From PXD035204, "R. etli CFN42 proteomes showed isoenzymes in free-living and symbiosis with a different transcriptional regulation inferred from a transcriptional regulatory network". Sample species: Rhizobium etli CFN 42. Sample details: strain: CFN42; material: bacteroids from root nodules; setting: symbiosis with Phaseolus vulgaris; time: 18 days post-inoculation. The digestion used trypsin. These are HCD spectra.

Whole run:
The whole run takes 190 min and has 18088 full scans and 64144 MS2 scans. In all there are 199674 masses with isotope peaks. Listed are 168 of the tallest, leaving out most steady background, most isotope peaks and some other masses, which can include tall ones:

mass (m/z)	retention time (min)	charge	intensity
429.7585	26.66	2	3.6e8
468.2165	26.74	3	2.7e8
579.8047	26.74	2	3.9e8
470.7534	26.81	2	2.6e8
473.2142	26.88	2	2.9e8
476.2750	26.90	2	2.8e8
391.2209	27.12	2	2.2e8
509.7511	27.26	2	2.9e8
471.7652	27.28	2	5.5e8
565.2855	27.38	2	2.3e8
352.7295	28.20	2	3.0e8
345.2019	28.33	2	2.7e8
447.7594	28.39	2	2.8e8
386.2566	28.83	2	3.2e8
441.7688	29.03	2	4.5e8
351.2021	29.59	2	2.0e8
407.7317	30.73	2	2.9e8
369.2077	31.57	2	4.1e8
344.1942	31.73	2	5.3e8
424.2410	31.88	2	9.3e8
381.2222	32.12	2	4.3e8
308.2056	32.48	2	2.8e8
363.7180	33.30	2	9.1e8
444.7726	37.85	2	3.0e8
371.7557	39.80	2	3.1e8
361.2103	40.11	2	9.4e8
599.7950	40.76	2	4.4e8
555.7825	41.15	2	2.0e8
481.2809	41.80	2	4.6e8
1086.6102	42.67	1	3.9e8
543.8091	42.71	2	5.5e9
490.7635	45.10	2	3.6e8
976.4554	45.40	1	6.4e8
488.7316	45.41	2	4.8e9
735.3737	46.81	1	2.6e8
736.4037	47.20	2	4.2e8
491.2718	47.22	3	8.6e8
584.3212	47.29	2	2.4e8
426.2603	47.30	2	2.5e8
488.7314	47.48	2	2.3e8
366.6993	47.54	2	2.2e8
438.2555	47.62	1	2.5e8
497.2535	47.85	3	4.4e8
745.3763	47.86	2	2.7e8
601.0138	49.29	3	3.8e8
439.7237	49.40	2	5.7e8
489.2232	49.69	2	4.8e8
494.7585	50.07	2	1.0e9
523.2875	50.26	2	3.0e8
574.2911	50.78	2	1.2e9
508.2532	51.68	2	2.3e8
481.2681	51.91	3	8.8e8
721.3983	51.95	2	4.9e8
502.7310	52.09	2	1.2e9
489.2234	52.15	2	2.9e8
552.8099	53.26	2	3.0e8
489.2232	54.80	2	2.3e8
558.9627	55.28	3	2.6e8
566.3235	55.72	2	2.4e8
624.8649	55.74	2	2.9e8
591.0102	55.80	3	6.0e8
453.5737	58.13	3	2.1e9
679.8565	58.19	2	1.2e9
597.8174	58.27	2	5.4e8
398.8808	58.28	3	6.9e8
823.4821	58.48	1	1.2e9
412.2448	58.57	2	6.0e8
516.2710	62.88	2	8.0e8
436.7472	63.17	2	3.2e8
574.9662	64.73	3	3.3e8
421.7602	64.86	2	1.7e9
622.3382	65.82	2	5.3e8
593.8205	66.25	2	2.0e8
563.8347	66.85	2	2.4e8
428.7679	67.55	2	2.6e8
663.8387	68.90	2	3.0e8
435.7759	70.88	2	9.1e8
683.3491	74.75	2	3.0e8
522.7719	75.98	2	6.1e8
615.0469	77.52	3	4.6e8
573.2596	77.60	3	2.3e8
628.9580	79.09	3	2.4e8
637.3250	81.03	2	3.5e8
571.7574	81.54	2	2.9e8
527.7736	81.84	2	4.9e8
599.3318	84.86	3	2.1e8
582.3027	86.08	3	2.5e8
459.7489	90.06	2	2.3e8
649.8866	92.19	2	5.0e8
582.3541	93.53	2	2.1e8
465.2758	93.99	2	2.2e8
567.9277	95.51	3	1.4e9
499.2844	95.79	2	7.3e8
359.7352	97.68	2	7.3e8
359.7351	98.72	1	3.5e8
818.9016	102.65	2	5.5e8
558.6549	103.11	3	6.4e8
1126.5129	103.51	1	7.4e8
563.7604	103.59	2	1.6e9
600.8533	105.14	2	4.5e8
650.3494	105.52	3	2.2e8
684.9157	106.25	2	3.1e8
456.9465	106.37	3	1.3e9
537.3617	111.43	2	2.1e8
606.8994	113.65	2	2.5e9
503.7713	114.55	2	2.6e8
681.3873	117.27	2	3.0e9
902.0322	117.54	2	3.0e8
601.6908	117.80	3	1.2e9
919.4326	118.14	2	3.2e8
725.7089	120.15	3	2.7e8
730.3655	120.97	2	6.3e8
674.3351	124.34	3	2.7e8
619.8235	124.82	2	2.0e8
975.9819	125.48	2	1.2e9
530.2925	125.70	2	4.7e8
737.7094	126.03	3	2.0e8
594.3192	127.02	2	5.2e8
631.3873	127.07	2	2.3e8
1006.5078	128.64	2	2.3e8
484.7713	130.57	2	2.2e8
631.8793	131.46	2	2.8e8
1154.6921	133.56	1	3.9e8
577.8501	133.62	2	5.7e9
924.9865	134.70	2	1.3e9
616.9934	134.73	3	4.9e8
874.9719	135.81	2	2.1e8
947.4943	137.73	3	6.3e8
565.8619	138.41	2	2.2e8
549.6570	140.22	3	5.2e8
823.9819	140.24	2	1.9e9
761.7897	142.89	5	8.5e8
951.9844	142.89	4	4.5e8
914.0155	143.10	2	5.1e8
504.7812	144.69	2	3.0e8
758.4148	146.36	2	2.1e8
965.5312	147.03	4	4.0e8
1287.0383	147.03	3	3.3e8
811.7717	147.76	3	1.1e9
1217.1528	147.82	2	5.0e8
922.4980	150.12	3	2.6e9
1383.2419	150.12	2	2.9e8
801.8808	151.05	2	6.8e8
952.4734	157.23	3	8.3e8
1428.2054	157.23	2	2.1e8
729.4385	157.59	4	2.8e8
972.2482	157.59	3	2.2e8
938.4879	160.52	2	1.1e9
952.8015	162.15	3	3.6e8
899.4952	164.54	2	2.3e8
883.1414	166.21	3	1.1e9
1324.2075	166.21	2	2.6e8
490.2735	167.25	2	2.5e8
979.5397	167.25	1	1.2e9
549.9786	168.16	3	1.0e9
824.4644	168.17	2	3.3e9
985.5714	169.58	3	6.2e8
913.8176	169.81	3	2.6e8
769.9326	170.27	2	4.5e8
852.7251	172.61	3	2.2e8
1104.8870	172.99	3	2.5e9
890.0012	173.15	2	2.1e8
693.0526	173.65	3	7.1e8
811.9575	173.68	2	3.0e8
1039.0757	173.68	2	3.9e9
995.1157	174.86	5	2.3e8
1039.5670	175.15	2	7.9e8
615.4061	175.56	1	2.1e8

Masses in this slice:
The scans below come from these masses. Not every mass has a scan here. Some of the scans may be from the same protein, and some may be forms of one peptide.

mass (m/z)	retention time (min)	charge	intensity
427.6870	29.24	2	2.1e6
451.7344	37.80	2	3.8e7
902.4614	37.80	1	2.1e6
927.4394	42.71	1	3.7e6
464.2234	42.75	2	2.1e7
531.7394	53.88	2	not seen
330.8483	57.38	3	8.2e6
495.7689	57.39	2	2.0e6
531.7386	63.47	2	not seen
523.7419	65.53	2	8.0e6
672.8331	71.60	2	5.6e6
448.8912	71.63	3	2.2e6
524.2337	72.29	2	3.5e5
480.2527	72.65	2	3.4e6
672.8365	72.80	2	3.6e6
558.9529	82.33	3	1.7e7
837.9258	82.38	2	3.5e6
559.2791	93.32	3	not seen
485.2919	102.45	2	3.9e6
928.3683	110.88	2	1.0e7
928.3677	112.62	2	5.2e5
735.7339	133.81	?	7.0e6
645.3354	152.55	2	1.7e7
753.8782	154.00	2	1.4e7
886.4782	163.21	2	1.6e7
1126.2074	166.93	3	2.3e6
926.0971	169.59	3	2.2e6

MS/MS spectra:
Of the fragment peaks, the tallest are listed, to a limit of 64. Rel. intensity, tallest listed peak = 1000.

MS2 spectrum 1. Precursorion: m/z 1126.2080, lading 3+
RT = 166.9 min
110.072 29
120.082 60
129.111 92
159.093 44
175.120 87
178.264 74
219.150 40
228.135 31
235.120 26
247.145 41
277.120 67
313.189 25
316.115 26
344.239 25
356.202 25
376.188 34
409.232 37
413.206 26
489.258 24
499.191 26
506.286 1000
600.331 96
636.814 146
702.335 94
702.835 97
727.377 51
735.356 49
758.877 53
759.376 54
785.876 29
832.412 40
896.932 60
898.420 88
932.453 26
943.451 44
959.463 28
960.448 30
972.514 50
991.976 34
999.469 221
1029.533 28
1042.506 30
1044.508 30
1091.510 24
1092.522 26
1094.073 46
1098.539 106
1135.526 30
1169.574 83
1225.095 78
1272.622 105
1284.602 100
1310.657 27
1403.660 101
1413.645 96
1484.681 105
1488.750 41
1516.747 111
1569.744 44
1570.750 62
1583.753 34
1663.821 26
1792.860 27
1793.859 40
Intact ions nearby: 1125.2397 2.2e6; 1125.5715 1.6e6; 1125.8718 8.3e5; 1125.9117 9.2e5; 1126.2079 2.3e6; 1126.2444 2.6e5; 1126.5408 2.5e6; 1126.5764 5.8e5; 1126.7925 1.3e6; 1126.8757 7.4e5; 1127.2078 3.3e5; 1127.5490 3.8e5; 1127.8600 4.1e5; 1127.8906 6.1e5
Peak labels: {"175.120": "y1 +R", "409.232": "y3 +PH", "506.286": "y4 +P", "735.356": "y6 +ND", "898.420": "y7 +Y", "999.469": "y8 +T", "1098.539": "y9 +V", "1169.574": "y10 +A", "1284.602": "y11 +D", "1413.645": "y12 +E", "1484.681": "y13 +A", "1583.753": "y14 +V", "313.189": "b3 +LAQ", "600.331": "b5 +MR", "972.514": "b8 +PFQ", "1029.533": "b9 +G", "1272.622": "b12 +GGE", "636.814": "b12++", "1403.660": "b13 +M", "702.335": "b13++", "1516.747": "b14 +I", "758.877": "b14++", "1663.821": "b15 +F", "832.412": "b15++", "1792.860": "b16 +E", "896.932": "b16++", "489.258": "y4-NH3", "1488.750": "a14", "235.120": "internal PH", "277.120": "internal FE", "316.115": "internal AED", "376.188": "internal FEV", "110.072": "immonium H", "120.082": "immonium F", "702.835": "b13++ 13C", "759.376": "b14++ 13C", "1793.859": "b16 13C"}
Suggested sequence: LAQMRPFQGGGEMIFEVAEDAVTYNDPPHR via the M+1 peak 0.99

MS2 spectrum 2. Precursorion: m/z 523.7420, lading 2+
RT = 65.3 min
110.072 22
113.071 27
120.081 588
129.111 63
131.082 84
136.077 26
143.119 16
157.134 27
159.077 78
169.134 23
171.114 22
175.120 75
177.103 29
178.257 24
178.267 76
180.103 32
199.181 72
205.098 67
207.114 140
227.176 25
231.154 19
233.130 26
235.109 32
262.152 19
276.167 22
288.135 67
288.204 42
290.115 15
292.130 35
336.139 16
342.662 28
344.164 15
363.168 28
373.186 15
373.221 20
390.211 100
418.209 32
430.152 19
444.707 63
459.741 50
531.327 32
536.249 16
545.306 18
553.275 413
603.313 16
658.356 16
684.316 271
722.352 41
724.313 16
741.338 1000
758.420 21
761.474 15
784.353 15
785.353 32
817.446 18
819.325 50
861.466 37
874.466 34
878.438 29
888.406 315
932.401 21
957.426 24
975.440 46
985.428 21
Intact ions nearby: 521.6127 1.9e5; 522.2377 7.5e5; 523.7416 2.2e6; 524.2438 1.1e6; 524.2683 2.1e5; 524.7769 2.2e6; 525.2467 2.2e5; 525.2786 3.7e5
Peak labels: {"175.120": "y1 +R", "276.167": "y2 +T", "390.211": "y3 +N", "553.275": "y4 +Y", "684.316": "y5 +M", "342.662": "y5++", "741.338": "y6 +G", "888.406": "y7 +F", "444.707": "y7++", "975.440": "y8 +S", "159.077": "b2 +AS", "363.168": "b4 +FG", "373.186": "y3-NH3", "536.249": "y4-NH3", "724.313": "y6-NH3", "957.426": "y8-H2O", "288.135": "b3-H2O", "131.082": "a2", "177.103": "internal FG-CO", "205.098": "internal FG", "207.114": "internal SF-CO", "235.109": "internal SF", "292.130": "internal SFG", "336.139": "internal FGM", "120.081": "immonium F", "136.077": "immonium Y"}
Suggested sequence: ASFGMYNTR 0.99

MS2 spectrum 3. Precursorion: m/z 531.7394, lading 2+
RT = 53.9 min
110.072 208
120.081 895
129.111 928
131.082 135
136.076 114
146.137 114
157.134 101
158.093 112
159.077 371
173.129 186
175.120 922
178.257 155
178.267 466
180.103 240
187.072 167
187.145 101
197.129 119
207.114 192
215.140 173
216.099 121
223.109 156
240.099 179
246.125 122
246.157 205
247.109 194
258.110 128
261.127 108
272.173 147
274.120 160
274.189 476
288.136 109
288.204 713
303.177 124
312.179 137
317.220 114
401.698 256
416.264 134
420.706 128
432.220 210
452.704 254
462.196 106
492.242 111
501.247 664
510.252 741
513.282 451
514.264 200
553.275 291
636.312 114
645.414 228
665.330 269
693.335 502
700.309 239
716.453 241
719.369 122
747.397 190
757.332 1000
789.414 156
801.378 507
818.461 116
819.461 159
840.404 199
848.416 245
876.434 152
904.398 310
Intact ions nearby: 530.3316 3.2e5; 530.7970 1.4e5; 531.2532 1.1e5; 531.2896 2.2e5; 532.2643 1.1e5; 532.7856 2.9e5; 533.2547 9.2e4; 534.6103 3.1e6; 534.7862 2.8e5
Relative to scan 2, the neutral mass is about 15.99 Da heavier. Recurring here: that scan's b2, y1 and y4. Shifted by that mass, divided by the ion's charge: that scan's y5 to 700.309, y6 to 757.332, y7 to 904.398, y7++ to 452.704.
Peak labels: {"175.120": "y1 +R", "553.275": "y4 +YNT", "700.309": "y5 +M(+15.99)", "757.332": "y6 +G", "904.398": "y7 +F", "452.704": "y7++", "159.077": "b2 +AS", "158.093": "y1-NH3", "636.312": "y5-CH4SO", "693.335": "y6-CH4SO", "840.404": "y7-CH4SO", "420.706": "y7-CH4SO++", "288.136": "b3-H2O", "131.082": "a2", "120.081": "immonium F", "136.076": "immonium Y"}
Suggested sequence: ASFGM(+15.99)YNTR 0.99

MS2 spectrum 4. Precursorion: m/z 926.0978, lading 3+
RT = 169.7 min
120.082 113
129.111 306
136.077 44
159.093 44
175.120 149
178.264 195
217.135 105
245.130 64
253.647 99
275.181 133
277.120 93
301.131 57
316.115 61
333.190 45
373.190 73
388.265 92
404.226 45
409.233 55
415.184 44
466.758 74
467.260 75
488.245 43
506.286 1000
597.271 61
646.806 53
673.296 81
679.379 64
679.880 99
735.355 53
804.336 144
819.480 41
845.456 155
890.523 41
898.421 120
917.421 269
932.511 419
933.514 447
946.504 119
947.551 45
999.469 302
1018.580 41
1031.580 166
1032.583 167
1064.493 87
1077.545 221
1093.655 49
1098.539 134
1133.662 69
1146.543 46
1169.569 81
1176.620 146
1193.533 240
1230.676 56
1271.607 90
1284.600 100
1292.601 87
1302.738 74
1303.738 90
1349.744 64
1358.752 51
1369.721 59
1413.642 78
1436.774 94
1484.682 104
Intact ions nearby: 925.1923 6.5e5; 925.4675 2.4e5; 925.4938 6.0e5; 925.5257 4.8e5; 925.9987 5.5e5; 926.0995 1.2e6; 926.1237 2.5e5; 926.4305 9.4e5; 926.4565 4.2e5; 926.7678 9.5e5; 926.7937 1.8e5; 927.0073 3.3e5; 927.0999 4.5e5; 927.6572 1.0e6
Peak labels: {"175.120": "y1 +R", "409.233": "y3 +PH", "506.286": "y4 +P", "253.647": "y4++", "735.355": "y6 +ND", "898.421": "y7 +Y", "999.469": "y8 +T", "1098.539": "y9 +V", "1169.569": "y10 +A", "1284.600": "y11 +D", "1413.642": "y12 +E", "1484.682": "y13 +A", "245.130": "b2 +PF", "373.190": "b3 +Q", "673.296": "b7", "804.336": "b8 +M", "917.421": "b9 +I", "1064.493": "b10 +F", "1193.533": "b11 +E", "1292.601": "b12 +V", "217.135": "a2", "277.120": "internal FE", "316.115": "internal AED", "415.184": "internal VAED", "120.082": "immonium F", "136.077": "immonium Y"}
Suggested sequence: PFQGGGEMIFEVAEDAVTYNDPPHR 0.99

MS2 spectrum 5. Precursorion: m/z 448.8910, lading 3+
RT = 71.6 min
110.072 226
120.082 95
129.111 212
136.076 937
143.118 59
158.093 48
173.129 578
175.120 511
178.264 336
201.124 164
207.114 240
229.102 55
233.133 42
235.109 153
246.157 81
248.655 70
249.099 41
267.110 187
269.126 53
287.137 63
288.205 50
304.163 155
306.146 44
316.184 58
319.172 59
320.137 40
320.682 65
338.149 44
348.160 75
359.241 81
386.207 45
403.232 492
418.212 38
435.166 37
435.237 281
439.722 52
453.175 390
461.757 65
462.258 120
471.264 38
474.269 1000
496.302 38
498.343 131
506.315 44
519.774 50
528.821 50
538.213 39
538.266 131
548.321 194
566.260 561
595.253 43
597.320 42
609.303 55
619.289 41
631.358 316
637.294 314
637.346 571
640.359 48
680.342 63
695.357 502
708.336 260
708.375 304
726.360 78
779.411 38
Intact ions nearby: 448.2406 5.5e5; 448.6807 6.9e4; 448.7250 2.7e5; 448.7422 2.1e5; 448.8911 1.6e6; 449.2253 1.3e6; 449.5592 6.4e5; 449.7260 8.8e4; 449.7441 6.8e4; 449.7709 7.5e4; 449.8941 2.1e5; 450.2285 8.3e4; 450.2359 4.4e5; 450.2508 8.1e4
Peak labels: {"175.120": "y1 +R", "304.163": "y2 +E", "403.232": "y3 +V", "474.269": "y4 +A", "319.172": "y5++ +Y", "708.375": "y6 +A", "779.411": "y7 +A", "267.110": "b2 +HE", "338.149": "b3 +A", "453.175": "b4 +D", "566.260": "b5 +L", "637.294": "b6 +A", "708.336": "b7 +A", "158.093": "y1-NH3", "287.137": "y2-NH3", "386.207": "y3-NH3", "249.099": "b2-H2O", "320.137": "b3-H2O", "435.166": "b4-H2O", "619.289": "b6-H2O", "538.266": "a5", "609.303": "a6", "680.342": "a7", "207.114": "internal AY-CO", "235.109": "internal AY", "306.146": "internal AAY", "110.072": "immonium H", "136.076": "immonium Y"}
Suggested sequence: HEADLAAYAVER 0.99

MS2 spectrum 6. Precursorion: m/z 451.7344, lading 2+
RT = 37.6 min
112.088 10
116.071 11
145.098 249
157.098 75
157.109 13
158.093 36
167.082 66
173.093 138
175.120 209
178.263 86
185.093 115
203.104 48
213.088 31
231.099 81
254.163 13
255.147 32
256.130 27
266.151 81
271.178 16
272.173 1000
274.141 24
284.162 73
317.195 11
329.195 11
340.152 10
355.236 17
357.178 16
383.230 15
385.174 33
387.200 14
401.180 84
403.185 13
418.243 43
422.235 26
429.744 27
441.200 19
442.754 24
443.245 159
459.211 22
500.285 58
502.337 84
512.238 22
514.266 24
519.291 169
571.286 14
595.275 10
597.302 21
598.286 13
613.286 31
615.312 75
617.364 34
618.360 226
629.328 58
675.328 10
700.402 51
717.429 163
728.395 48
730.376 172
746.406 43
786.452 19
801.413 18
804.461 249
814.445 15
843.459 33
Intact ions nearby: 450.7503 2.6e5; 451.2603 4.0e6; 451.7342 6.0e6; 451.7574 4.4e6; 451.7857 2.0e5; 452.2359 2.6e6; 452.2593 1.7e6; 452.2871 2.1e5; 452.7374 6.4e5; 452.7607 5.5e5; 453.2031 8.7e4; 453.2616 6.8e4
Peak labels: {"175.120": "y1 +R", "272.173": "y2 +P", "387.200": "y3 +D", "500.285": "y4 +I", "629.328": "y5 +E", "730.376": "y6 +T", "801.413": "y7 +A", "173.093": "b2 +TA", "274.141": "b3 +T", "403.185": "b4 +E", "157.109": "y1-H2O", "158.093": "y1-NH3", "254.163": "y2-H2O", "255.147": "y2-NH3", "357.178": "y6-NH3++", "256.130": "b3-H2O", "385.174": "b4-H2O", "613.286": "b6-H2O", "145.098": "a2", "185.093": "internal DP-CO", "203.104": "internal TE-CO", "213.088": "internal DP", "231.099": "internal TE", "459.211": "internal TEID", "112.088": "immonium R-NH3"}
Suggested sequence: TATEIDPR 0.99
Probable second peptide in the scan: REDLTIR (2+), giving b3 401.180, y4 502.337, b4 514.266, b5 615.312, y5 617.364, b6 728.395, y6 746.406

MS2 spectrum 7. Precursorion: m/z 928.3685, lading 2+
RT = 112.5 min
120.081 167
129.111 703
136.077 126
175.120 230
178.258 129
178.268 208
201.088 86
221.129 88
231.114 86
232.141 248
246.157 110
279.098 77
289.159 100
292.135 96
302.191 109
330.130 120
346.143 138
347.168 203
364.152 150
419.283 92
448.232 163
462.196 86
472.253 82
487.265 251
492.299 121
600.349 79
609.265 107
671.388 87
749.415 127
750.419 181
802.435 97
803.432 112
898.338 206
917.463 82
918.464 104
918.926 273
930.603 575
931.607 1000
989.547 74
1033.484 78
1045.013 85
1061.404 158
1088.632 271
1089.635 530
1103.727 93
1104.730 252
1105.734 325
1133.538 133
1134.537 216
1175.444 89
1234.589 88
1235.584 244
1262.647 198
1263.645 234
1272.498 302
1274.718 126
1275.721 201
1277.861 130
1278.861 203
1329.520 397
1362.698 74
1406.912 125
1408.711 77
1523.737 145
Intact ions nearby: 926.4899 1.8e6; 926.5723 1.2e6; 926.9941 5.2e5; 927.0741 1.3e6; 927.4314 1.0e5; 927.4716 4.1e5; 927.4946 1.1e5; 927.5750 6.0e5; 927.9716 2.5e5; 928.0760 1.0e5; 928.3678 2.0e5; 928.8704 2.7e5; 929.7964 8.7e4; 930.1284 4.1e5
Peak labels: {"175.120": "y1 +R", "232.141": "y2 +G", "347.168": "y3 +D", "462.196": "y4 +D", "609.265": "y5 +F", "898.338": "y7 +C(+57.02)E", "1061.404": "y8 +Y", "1175.444": "y9 +N", "1272.498": "y10 +P", "1329.520": "y11 +G", "364.152": "b3 +FTD", "231.114": "b2-H2O", "346.143": "b3-H2O", "221.129": "a2", "120.081": "immonium F", "136.077": "immonium Y"}
Suggested sequence: FTDYGPNYC(+57.02)EFDDGR 0.99

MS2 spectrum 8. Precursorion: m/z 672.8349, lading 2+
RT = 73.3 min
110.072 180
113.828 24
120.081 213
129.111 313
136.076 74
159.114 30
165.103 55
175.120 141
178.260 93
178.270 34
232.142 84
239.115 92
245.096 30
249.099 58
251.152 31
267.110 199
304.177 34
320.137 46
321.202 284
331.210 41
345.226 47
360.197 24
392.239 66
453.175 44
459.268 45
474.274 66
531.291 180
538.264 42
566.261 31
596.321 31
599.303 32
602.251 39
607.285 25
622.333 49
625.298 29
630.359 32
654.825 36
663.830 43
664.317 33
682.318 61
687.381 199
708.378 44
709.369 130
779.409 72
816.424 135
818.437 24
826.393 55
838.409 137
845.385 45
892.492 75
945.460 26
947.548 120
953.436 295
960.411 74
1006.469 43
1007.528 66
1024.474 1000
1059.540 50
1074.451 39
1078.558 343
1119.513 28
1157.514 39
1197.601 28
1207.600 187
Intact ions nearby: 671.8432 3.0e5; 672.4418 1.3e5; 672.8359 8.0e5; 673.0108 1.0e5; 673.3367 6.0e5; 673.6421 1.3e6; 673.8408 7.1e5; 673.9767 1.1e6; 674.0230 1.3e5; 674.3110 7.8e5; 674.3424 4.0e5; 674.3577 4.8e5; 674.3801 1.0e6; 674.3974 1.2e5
Same neutral mass as scan 5, in a different charge state, but 2 min later. Recurring here: that scan's b2, b4, b5, y1, y4, y6 and y7.
Peak labels: {"175.120": "y1 +R", "474.274": "y4 +AVE", "708.378": "y6 +AY", "779.409": "y7 +A", "892.492": "y8 +L", "1007.528": "y9 +D", "1078.558": "y10 +A", "1207.600": "y11 +E", "267.110": "b2 +HE", "453.175": "b4 +AD", "566.261": "b5 +L", "249.099": "b2-H2O", "320.137": "b3-H2O", "239.115": "a2", "663.830": "p-H2O++", "664.317": "p-NH3++", "110.072": "immonium H", "136.076": "immonium Y"}
Suggested sequence: HEADLAAYAVER 0.99
Probable second peptide in the scan: HIDTASGYDNEEGVGEGIR (3+), giving b2 251.152, y3 345.226, y5 531.291, b5 538.264, b6 625.298, y6 630.359, b7 682.318, y7 687.381, y8 816.424, b8 845.385, b9 960.411, b10 1074.451

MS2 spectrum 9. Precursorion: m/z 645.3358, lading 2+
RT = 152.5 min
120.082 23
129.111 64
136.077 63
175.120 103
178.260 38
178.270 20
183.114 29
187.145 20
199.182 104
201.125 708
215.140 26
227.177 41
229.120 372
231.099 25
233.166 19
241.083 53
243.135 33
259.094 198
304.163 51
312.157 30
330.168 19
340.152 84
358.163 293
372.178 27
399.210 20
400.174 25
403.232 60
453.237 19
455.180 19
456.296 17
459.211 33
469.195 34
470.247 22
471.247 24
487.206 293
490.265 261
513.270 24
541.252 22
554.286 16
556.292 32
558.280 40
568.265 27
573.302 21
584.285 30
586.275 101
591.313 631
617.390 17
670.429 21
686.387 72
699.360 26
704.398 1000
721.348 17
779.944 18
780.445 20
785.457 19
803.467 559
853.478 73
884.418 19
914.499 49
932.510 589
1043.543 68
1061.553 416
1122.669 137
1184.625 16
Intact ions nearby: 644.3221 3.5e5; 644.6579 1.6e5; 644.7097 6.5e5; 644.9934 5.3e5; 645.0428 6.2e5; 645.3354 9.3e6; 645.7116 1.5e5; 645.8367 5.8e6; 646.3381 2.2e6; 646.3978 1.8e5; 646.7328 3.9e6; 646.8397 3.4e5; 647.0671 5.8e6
Peak labels: {"175.120": "y1 +R", "304.163": "y2 +E", "403.232": "y3 +V", "490.265": "y4 +S", "591.313": "y5 +T", "704.398": "y6 +L", "803.467": "y7 +V", "932.510": "y8 +E", "1061.553": "y9 +E", "229.120": "b2 +DL", "358.163": "b3 +E", "487.206": "b4 +E", "586.275": "b5 +V", "699.360": "b6 +L", "573.302": "y5-H2O", "686.387": "y6-H2O", "785.457": "y7-H2O", "914.499": "y8-H2O", "1043.543": "y9-H2O", "340.152": "b3-H2O", "469.195": "b4-H2O", "568.265": "b5-H2O", "201.125": "a2", "330.168": "a3", "459.211": "a4", "558.280": "a5", "187.145": "internal LT-CO", "215.140": "internal LT", "231.099": "internal EE-CO", "241.083": "internal EE-H2O", "243.135": "internal LE", "259.094": "internal EE", "372.178": "internal LEE", "471.247": "internal LEEV"}
Suggested sequence: DLEEVLTSVER 0.99

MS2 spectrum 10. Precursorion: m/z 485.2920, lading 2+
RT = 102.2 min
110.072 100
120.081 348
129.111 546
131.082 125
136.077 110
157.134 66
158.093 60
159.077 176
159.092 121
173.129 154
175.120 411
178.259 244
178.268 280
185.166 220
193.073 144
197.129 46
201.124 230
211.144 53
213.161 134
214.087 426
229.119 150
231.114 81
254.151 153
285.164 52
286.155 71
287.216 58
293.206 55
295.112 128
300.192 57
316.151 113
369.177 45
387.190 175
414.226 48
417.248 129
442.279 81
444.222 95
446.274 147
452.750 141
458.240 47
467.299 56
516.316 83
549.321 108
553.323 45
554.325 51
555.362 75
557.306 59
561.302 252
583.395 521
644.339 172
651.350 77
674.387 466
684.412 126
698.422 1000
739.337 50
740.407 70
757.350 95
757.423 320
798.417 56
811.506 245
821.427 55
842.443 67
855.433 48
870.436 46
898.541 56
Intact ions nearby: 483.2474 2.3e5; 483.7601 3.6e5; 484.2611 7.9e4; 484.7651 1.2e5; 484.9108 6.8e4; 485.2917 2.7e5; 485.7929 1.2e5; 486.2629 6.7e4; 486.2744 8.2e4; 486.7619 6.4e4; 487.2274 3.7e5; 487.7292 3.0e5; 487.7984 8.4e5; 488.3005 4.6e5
Peak labels: {"175.120": "y1 +R", "583.395": "y5", "698.422": "y6 +D", "811.506": "y7 +I", "898.541": "y8 +S", "159.077": "b2 +AS", "387.190": "b4 +ID", "158.093": "y1-NH3", "467.299": "y4-NH3", "254.151": "b3-H2O", "369.177": "b4-H2O", "131.082": "a2", "316.151": "internal SID"}
Suggested sequence: ASIDVPLVR 0.99

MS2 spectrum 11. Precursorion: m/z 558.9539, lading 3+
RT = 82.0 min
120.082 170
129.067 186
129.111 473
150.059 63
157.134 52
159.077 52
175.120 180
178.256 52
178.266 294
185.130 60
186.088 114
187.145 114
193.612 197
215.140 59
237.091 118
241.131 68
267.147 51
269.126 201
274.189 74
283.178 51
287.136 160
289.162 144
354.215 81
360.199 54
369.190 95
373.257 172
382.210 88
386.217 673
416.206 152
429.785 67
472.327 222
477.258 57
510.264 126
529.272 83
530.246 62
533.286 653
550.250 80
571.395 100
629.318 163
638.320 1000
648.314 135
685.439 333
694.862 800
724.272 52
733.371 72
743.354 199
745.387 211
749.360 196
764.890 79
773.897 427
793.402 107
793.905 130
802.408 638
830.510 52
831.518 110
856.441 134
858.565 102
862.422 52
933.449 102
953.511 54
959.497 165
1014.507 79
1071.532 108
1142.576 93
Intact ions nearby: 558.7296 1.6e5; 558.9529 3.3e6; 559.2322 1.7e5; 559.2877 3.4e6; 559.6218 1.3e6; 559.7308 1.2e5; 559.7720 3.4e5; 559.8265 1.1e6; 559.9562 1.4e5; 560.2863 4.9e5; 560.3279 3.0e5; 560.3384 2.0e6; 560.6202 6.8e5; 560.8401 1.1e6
Peak labels: {"175.120": "y1 +R", "289.162": "y3 +GG", "386.217": "y4 +P", "193.612": "y4++", "533.286": "y5 +F", "267.147": "y5++", "648.314": "y6 +D", "749.360": "y7 +T", "959.497": "y9 +PI", "638.320": "y11++ +C(+57.02)R", "694.862": "y12++ +I", "745.387": "y13++ +T", "773.897": "y14++ +G", "802.408": "y15++ +G", "129.067": "b2 +AG", "186.088": "b3 +G", "287.136": "b4 +T", "1142.576": "b11", "369.190": "y4-NH3", "629.318": "y11-H2O++", "764.890": "y14-H2O++", "793.402": "y15-H2O++", "269.126": "b4-H2O", "382.210": "b5-H2O", "159.077": "internal GT", "187.145": "internal TI-CO", "215.140": "internal TI", "120.082": "immonium F", "793.905": "y15-H2O++ 13C"}
Suggested sequence: AGGTIC(+57.02)RPITDFPGGR 0.99

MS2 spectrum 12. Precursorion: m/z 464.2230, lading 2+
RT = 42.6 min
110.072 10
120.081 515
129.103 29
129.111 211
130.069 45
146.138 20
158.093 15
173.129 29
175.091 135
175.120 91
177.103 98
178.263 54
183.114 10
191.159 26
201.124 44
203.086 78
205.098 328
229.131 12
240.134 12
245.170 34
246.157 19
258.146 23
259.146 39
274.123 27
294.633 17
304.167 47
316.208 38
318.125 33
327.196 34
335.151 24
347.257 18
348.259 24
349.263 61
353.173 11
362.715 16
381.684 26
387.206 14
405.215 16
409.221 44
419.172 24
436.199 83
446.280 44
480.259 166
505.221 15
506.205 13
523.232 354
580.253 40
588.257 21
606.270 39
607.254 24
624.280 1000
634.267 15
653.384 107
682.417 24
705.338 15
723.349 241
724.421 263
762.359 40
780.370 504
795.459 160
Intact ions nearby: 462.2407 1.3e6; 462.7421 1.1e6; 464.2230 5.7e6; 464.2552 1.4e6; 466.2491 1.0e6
Peak labels: {"175.120": "y1 +R", "335.151": "y2 +C(+57.02)", "436.199": "y3 +T", "523.232": "y4 +S", "624.280": "y5 +T", "723.349": "y6 +V", "780.370": "y7 +G", "205.098": "b2 +FG", "304.167": "b3 +V", "405.215": "b4 +T", "158.093": "y1-NH3", "318.125": "y2-NH3", "419.172": "y3-NH3", "505.221": "y4-H2O", "506.205": "y4-NH3", "606.270": "y5-H2O", "607.254": "y5-NH3", "705.338": "y6-H2O", "353.173": "y6-H2O++", "762.359": "y7-H2O", "381.684": "y7-H2O++", "387.206": "b4-H2O", "177.103": "a2", "173.129": "internal VT-CO", "183.114": "internal VT-H2O", "201.124": "internal VT", "240.134": "internal GVT-H2O", "258.146": "internal GVT", "120.081": "immonium F"}
Suggested sequence: FGVTSTC(+57.02)R 0.99

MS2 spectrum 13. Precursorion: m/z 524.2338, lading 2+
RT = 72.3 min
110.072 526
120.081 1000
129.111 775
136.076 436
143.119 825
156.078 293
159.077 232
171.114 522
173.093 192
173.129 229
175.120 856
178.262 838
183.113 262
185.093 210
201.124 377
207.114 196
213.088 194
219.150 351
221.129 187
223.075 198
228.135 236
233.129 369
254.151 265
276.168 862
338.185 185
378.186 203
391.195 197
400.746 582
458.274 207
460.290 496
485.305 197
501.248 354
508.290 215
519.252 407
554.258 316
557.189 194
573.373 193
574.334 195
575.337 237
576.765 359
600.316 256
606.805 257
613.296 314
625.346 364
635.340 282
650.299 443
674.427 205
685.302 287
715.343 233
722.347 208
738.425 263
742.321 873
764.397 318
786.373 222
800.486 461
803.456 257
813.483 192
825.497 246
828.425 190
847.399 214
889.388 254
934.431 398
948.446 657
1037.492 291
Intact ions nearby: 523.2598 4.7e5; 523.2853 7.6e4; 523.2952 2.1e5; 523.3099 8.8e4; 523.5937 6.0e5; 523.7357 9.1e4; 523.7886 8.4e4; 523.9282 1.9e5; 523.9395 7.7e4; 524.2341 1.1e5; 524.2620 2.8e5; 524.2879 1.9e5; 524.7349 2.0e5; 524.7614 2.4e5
Against scan 2, this peptide measures about 0.98 Da heavier. Recurring here: scan 2's b2, y1 and y2. Moved by the same mass: scan 2's y3 to 391.195, y4 to 554.258, y5 to 685.302, y6 to 742.321, y7 to 889.388.
Peak labels: {"175.120": "y1 +R", "276.168": "y2 +T", "391.195": "y3 +N(+0.98)", "554.258": "y4 +Y", "685.302": "y5 +M", "742.321": "y6 +G", "889.388": "y7 +F", "159.077": "b2 +AS", "120.081": "immonium F", "136.076": "immonium Y"}
Suggested sequence: ASFGMYN(+0.98)TR 0.99

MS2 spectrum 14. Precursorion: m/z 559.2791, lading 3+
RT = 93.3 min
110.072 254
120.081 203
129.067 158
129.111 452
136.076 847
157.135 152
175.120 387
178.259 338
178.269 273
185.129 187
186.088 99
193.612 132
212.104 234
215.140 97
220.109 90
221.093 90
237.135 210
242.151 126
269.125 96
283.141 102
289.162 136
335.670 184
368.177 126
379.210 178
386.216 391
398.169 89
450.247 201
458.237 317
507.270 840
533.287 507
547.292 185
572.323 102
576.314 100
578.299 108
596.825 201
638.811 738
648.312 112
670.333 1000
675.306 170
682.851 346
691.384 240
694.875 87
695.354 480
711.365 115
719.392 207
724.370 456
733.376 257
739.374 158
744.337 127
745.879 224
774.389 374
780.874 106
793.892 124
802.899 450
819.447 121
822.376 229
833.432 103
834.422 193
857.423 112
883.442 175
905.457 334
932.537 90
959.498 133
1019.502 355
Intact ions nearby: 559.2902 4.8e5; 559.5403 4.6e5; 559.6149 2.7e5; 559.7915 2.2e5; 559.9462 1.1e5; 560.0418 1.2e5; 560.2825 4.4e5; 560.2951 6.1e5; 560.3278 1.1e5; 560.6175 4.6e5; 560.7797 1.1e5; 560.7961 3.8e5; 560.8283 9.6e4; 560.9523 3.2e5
Peak labels: nothing assigned
Suggested sequence: none found

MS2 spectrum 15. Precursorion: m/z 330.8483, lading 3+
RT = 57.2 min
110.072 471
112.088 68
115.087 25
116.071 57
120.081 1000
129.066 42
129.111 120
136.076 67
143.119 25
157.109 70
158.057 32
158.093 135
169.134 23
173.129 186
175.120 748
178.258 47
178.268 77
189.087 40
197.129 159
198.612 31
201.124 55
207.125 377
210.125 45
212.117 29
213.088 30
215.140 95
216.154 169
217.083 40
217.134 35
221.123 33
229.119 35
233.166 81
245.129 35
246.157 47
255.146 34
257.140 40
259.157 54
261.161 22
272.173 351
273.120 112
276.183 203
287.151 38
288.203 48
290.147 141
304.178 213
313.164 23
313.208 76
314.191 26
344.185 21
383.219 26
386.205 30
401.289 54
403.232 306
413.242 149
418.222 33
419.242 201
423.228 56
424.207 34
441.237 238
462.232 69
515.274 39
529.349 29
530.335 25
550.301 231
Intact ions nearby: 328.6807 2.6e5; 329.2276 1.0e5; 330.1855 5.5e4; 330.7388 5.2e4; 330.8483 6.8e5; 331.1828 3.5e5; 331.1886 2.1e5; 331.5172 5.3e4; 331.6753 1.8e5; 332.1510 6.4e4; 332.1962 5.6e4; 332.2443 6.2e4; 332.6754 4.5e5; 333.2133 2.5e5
Peak labels: {"175.120": "y1 +R", "290.147": "y2 +D", "403.232": "y3 +L", "550.301": "y4 +F", "344.185": "y5++ +H", "304.178": "b2 +RF", "441.237": "b3 +H", "221.123": "b3++", "157.109": "y1-H2O", "158.093": "y1-NH3", "273.120": "y2-NH3", "386.205": "y3-NH3", "287.151": "b2-NH3", "423.228": "b3-H2O", "424.207": "b3-NH3", "212.117": "b3-H2O++", "276.183": "a2", "413.242": "a3", "201.124": "internal LD-CO", "229.119": "internal LD", "233.166": "internal FL-CO", "261.161": "internal FL", "110.072": "immonium H", "112.088": "immonium R-NH3", "120.081": "immonium F"}
Suggested sequence: RFHFLDR 0.99

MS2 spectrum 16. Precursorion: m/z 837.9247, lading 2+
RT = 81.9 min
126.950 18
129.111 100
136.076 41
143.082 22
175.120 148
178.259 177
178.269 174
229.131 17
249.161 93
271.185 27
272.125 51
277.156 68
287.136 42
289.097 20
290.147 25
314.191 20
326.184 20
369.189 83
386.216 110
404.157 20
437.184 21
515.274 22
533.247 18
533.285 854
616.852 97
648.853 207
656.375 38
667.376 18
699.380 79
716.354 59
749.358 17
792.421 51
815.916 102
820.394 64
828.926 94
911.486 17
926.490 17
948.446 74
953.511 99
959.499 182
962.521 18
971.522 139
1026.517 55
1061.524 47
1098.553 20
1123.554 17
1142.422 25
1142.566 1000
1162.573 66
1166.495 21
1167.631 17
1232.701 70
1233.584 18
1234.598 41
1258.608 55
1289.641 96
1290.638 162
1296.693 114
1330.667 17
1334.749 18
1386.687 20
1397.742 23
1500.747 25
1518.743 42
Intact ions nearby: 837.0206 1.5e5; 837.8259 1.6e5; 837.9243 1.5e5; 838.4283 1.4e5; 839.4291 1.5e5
Same neutral mass as scan 11, in a different charge state and at about the same time. Recurring here: scan 11's b4, b11, y1, y4, y5, y7 and y9.
Peak labels: {"175.120": "y1 +R", "386.216": "y4 +PGG", "533.285": "y5 +F", "749.358": "y7 +TD", "959.499": "y9 +PI", "287.136": "b4", "716.354": "b7 +IC(+57.02)R", "926.490": "b9 +PI", "1142.566": "b11 +TD", "1289.641": "b12 +F", "1386.687": "b13 +P", "369.189": "y4-NH3", "1258.608": "y11-NH3", "828.926": "p-H2O++"}
Suggested sequence: AGGTIC(+57.02)RPITDFPGGR 0.90

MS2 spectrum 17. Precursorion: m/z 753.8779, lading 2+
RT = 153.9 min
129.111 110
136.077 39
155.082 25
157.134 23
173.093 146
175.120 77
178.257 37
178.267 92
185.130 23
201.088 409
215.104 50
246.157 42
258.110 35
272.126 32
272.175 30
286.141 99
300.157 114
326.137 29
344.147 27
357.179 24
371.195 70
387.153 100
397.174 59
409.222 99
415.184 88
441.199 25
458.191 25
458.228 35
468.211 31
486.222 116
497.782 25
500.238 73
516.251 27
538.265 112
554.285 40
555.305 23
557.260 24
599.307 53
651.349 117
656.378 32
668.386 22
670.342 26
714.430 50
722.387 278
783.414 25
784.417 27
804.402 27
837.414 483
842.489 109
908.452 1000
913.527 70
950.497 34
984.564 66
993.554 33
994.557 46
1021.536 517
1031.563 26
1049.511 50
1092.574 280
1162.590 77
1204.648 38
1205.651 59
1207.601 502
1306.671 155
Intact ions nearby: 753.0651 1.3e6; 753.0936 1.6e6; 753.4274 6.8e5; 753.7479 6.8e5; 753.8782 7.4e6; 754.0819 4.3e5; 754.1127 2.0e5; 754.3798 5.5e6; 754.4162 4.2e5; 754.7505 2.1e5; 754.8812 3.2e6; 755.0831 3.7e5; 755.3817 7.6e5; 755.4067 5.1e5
Peak labels: {"175.120": "y1 +R", "246.157": "y2 +A", "409.222": "y3 +Y", "538.265": "y4 +E", "651.349": "y5 +L", "722.387": "y6 +A", "837.414": "y7 +D", "908.452": "y8 +A", "1021.536": "y9 +L", "1092.574": "y10 +A", "1207.601": "y11 +D", "1306.671": "y12 +V", "201.088": "b2 +AE", "300.157": "b3 +V", "415.184": "b4 +D", "486.222": "b5 +A", "599.307": "b6 +L", "670.342": "b7 +A", "397.174": "b4-H2O", "468.211": "b5-H2O", "173.093": "a2", "458.228": "a5", "157.134": "internal AL-CO", "185.130": "internal AL", "215.104": "internal VD", "258.110": "internal ADA", "286.141": "internal VDA", "326.137": "internal EVD-H2O", "344.147": "internal EVD", "371.195": "internal DALA", "136.077": "immonium Y"}
Suggested sequence: AEVDALADALEYAR 0.99

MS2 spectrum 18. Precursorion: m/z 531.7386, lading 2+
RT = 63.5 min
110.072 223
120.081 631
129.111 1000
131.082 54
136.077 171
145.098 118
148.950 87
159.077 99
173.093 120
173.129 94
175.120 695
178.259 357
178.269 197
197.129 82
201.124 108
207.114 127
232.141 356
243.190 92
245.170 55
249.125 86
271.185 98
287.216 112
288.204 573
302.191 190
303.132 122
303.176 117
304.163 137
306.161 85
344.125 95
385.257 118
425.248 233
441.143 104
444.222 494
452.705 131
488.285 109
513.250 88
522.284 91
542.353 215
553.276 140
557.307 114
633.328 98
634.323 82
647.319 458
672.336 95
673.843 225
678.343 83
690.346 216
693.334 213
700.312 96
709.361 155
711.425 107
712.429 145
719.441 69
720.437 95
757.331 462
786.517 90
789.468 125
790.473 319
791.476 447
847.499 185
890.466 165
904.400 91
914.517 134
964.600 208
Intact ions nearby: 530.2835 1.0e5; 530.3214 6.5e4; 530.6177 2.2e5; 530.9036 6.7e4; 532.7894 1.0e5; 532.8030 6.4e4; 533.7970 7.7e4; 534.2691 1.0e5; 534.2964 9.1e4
Same precursor as scan 3, but 10 min later. Recurring here: that scan's b2, y1, y4, y5, y6, y7 and y7++.
Peak labels: {"175.120": "y1 +R", "553.276": "y4 +YNT", "700.312": "y5 +M(+15.99)", "757.331": "y6 +G", "904.400": "y7 +F", "452.705": "y7++", "159.077": "b2 +AS", "693.334": "y6-CH4SO", "131.082": "a2", "120.081": "immonium F", "136.077": "immonium Y"}
Suggested sequence: ASFGM(+15.99)YNTR 0.99

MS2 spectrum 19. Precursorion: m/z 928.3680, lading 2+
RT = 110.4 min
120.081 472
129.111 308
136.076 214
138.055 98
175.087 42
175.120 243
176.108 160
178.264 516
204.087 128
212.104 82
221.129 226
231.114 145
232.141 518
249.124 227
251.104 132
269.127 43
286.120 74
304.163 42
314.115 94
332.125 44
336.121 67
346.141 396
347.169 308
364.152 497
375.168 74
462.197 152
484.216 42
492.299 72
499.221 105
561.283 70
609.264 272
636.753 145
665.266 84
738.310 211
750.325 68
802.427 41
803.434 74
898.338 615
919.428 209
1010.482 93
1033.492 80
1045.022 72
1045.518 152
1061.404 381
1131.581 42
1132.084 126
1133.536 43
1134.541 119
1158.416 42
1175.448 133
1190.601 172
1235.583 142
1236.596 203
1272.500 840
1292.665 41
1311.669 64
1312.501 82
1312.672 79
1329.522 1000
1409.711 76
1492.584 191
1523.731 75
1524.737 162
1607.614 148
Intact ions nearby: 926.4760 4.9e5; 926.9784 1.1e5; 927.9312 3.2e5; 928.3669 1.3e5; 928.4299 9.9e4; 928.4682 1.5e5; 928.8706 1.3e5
Same precursor as scan 7, but 2 min earlier. Recurring here: scan 7's y3, y4, y5, y7, y8, y9, y10 and y11.
Peak labels: {"175.120": "y1 +R", "232.141": "y2 +G", "347.169": "y3 +D", "462.197": "y4 +D", "609.264": "y5 +F", "738.310": "y6 +E", "898.338": "y7 +C(+57.02)", "1061.404": "y8 +Y", "1175.448": "y9 +N", "1272.500": "y10 +P", "636.753": "y10++", "1329.522": "y11 +G", "665.266": "y11++", "1492.584": "y12 +Y", "1607.614": "y13 +D", "249.124": "b2 +FT", "364.152": "b3 +D", "1158.416": "y9-NH3", "1312.501": "y11-NH3", "231.114": "b2-H2O", "346.141": "b3-H2O", "221.129": "a2", "212.104": "internal PN", "269.127": "internal GPN", "336.121": "internal DYG", "375.168": "internal PNY", "120.081": "immonium F", "136.076": "immonium Y"}
Suggested sequence: FTDYGPNYC(+57.02)EFDDGR 0.99

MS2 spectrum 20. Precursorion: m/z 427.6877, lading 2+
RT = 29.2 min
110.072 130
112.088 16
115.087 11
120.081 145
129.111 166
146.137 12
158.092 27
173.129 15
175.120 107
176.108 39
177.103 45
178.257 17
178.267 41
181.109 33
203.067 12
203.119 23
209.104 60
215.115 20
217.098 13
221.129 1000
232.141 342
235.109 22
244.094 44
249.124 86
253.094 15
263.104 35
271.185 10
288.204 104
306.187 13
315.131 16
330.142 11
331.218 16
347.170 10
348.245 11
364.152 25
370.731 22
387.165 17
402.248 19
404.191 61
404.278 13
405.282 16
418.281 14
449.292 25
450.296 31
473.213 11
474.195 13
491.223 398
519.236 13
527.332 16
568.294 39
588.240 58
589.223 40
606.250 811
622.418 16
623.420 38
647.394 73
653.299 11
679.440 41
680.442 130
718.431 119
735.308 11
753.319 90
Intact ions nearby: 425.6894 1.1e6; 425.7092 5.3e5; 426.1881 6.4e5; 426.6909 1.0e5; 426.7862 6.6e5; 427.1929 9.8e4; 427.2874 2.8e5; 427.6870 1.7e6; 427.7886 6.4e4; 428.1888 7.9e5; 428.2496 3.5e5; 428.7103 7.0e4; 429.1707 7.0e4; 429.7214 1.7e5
Peak labels: {"175.120": "y1 +R", "232.141": "y2 +G", "347.170": "y3 +D", "404.191": "y4 +G", "491.223": "y5 +S", "606.250": "y6 +D", "753.319": "y7 +F", "249.124": "b2 +TF", "364.152": "b3 +D", "158.092": "y1-NH3", "215.115": "y2-NH3", "330.142": "y3-NH3", "387.165": "y4-NH3", "473.213": "y5-H2O", "474.195": "y5-NH3", "588.240": "y6-H2O", "589.223": "y6-NH3", "735.308": "y7-H2O", "221.129": "a2", "203.067": "internal DS", "235.109": "internal FD-CO", "263.104": "internal FD", "112.088": "immonium R-NH3", "120.081": "immonium F"}
Suggested sequence: TFDSGDGR 0.99

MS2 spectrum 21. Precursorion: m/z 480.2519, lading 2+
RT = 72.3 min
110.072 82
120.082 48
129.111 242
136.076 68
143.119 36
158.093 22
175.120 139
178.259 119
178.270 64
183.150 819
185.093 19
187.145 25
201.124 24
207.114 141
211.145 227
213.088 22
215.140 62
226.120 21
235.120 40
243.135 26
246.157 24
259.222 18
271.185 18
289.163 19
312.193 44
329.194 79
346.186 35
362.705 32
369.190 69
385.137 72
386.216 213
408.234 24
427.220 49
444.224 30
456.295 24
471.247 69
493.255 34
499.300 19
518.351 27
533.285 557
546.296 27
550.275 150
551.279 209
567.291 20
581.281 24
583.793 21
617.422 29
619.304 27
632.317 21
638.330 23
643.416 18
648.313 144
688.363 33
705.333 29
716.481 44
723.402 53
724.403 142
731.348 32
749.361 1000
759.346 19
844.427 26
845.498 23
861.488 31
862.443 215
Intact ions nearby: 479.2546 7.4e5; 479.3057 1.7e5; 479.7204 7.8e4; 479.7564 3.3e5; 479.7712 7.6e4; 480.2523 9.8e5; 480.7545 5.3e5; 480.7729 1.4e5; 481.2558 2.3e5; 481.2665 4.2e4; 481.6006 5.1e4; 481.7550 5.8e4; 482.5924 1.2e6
Against scan 16, the neutral mass is about 715.35 Da lighter. The peaks in common include that scan's y1, y4, y5 and y7. Moved by the same mass: scan 16's b9 to 211.145 (b2 here), b11 to 427.220 (b4 here).
Peak labels: {"175.120": "y1 +R", "289.163": "y3 +GG", "386.216": "y4 +P", "533.285": "y5 +F", "648.313": "y6 +D", "749.361": "y7 +T", "862.443": "y8 +I", "211.145": "b2 +PI", "312.193": "b3 +T", "427.220": "b4 +D", "158.093": "y1-NH3", "369.190": "y4-NH3", "731.348": "y7-H2O", "844.427": "y8-H2O", "183.150": "a2", "471.247": "p-H2O++", "187.145": "internal IT-CO", "215.140": "internal IT", "120.082": "immonium F"}
Suggested sequence: PITDFPGGR 0.99

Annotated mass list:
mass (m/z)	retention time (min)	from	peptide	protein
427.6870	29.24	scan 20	TFDSGDGR	nlpE1
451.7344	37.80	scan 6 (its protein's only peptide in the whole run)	TATEIDPR	hisB (rests on one peptide)
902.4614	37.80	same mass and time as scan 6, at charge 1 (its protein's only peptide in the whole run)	TATEIDPR	hisB (rests on one peptide)
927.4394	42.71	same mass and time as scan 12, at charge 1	FGVTSTC(+57.02)R	Cysteine desulfurase (Q2K807)
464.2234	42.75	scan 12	FGVTSTC(+57.02)R	Cysteine desulfurase (Q2K807)
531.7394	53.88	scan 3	ASFGM(+15.99)YNTR	Cysteine desulfurase (Q2K807)
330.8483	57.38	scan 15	RFHFLDR	Glyoxalase protein (Q2K7D8)
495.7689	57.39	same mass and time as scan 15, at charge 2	RFHFLDR	Glyoxalase protein (Q2K7D8)
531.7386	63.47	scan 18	ASFGM(+15.99)YNTR	Cysteine desulfurase (Q2K807)
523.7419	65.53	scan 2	ASFGMYNTR	Cysteine desulfurase (Q2K807)
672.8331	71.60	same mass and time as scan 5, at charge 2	HEADLAAYAVER	Cysteine desulfurase (Q2K807)
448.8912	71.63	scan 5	HEADLAAYAVER	Cysteine desulfurase (Q2K807)
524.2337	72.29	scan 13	ASFGMYN(+0.98)TR	Cysteine desulfurase (Q2K807)
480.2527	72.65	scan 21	PITDFPGGR	Glyoxalase protein (Q2K7D8)
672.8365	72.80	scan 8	HEADLAAYAVER	Cysteine desulfurase (Q2K807)
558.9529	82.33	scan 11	AGGTIC(+57.02)RPITDFPGGR	Glyoxalase protein (Q2K7D8)
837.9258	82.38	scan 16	AGGTIC(+57.02)RPITDFPGGR	Glyoxalase protein (Q2K7D8)
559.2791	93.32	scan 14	no label	-
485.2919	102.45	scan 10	ASIDVPLVR	nlpE1
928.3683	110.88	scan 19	FTDYGPNYC(+57.02)EFDDGR	Glyoxalase protein (Q2K7D8)
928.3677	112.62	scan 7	FTDYGPNYC(+57.02)EFDDGR	Glyoxalase protein (Q2K7D8)
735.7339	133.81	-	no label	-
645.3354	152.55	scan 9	DLEEVLTSVER	Glyoxalase protein (Q2K7D8)
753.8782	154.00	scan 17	AEVDALADALEYAR	Cysteine desulfurase (Q2K807)
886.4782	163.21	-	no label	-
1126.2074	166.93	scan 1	LAQMRPFQGGGEMIFEVAEDAVTYNDPPHR via the M+1 peak	Cysteine desulfurase (Q2K807)
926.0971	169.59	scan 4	PFQGGGEMIFEVAEDAVTYNDPPHR	Cysteine desulfurase (Q2K807)

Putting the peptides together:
- Scans 1, 2, 3, 4, 5, 8, 12, 13, 17 and 18: 6 peptides of Cysteine desulfurase (RHE_CH02249, Q2K807). These scans cover residues 250-279, 311-322 and 379-409 of its 413 residues.
- Scans 7, 9, 11, 15, 16, 19 and 21: 5 peptides of Glyoxalase protein (RHE_CH02471, Q2K7D8). These scans cover residues 37-51 and 75-108 of its 119 residues.
- Scans 10 and 20: 2 peptides of Lipopolysaccharide biosynthesis protein (SAM-dependent methyltransferase protein) (nlpE1, Q2KC54). These scans cover residues 122-138 of its 249 residues.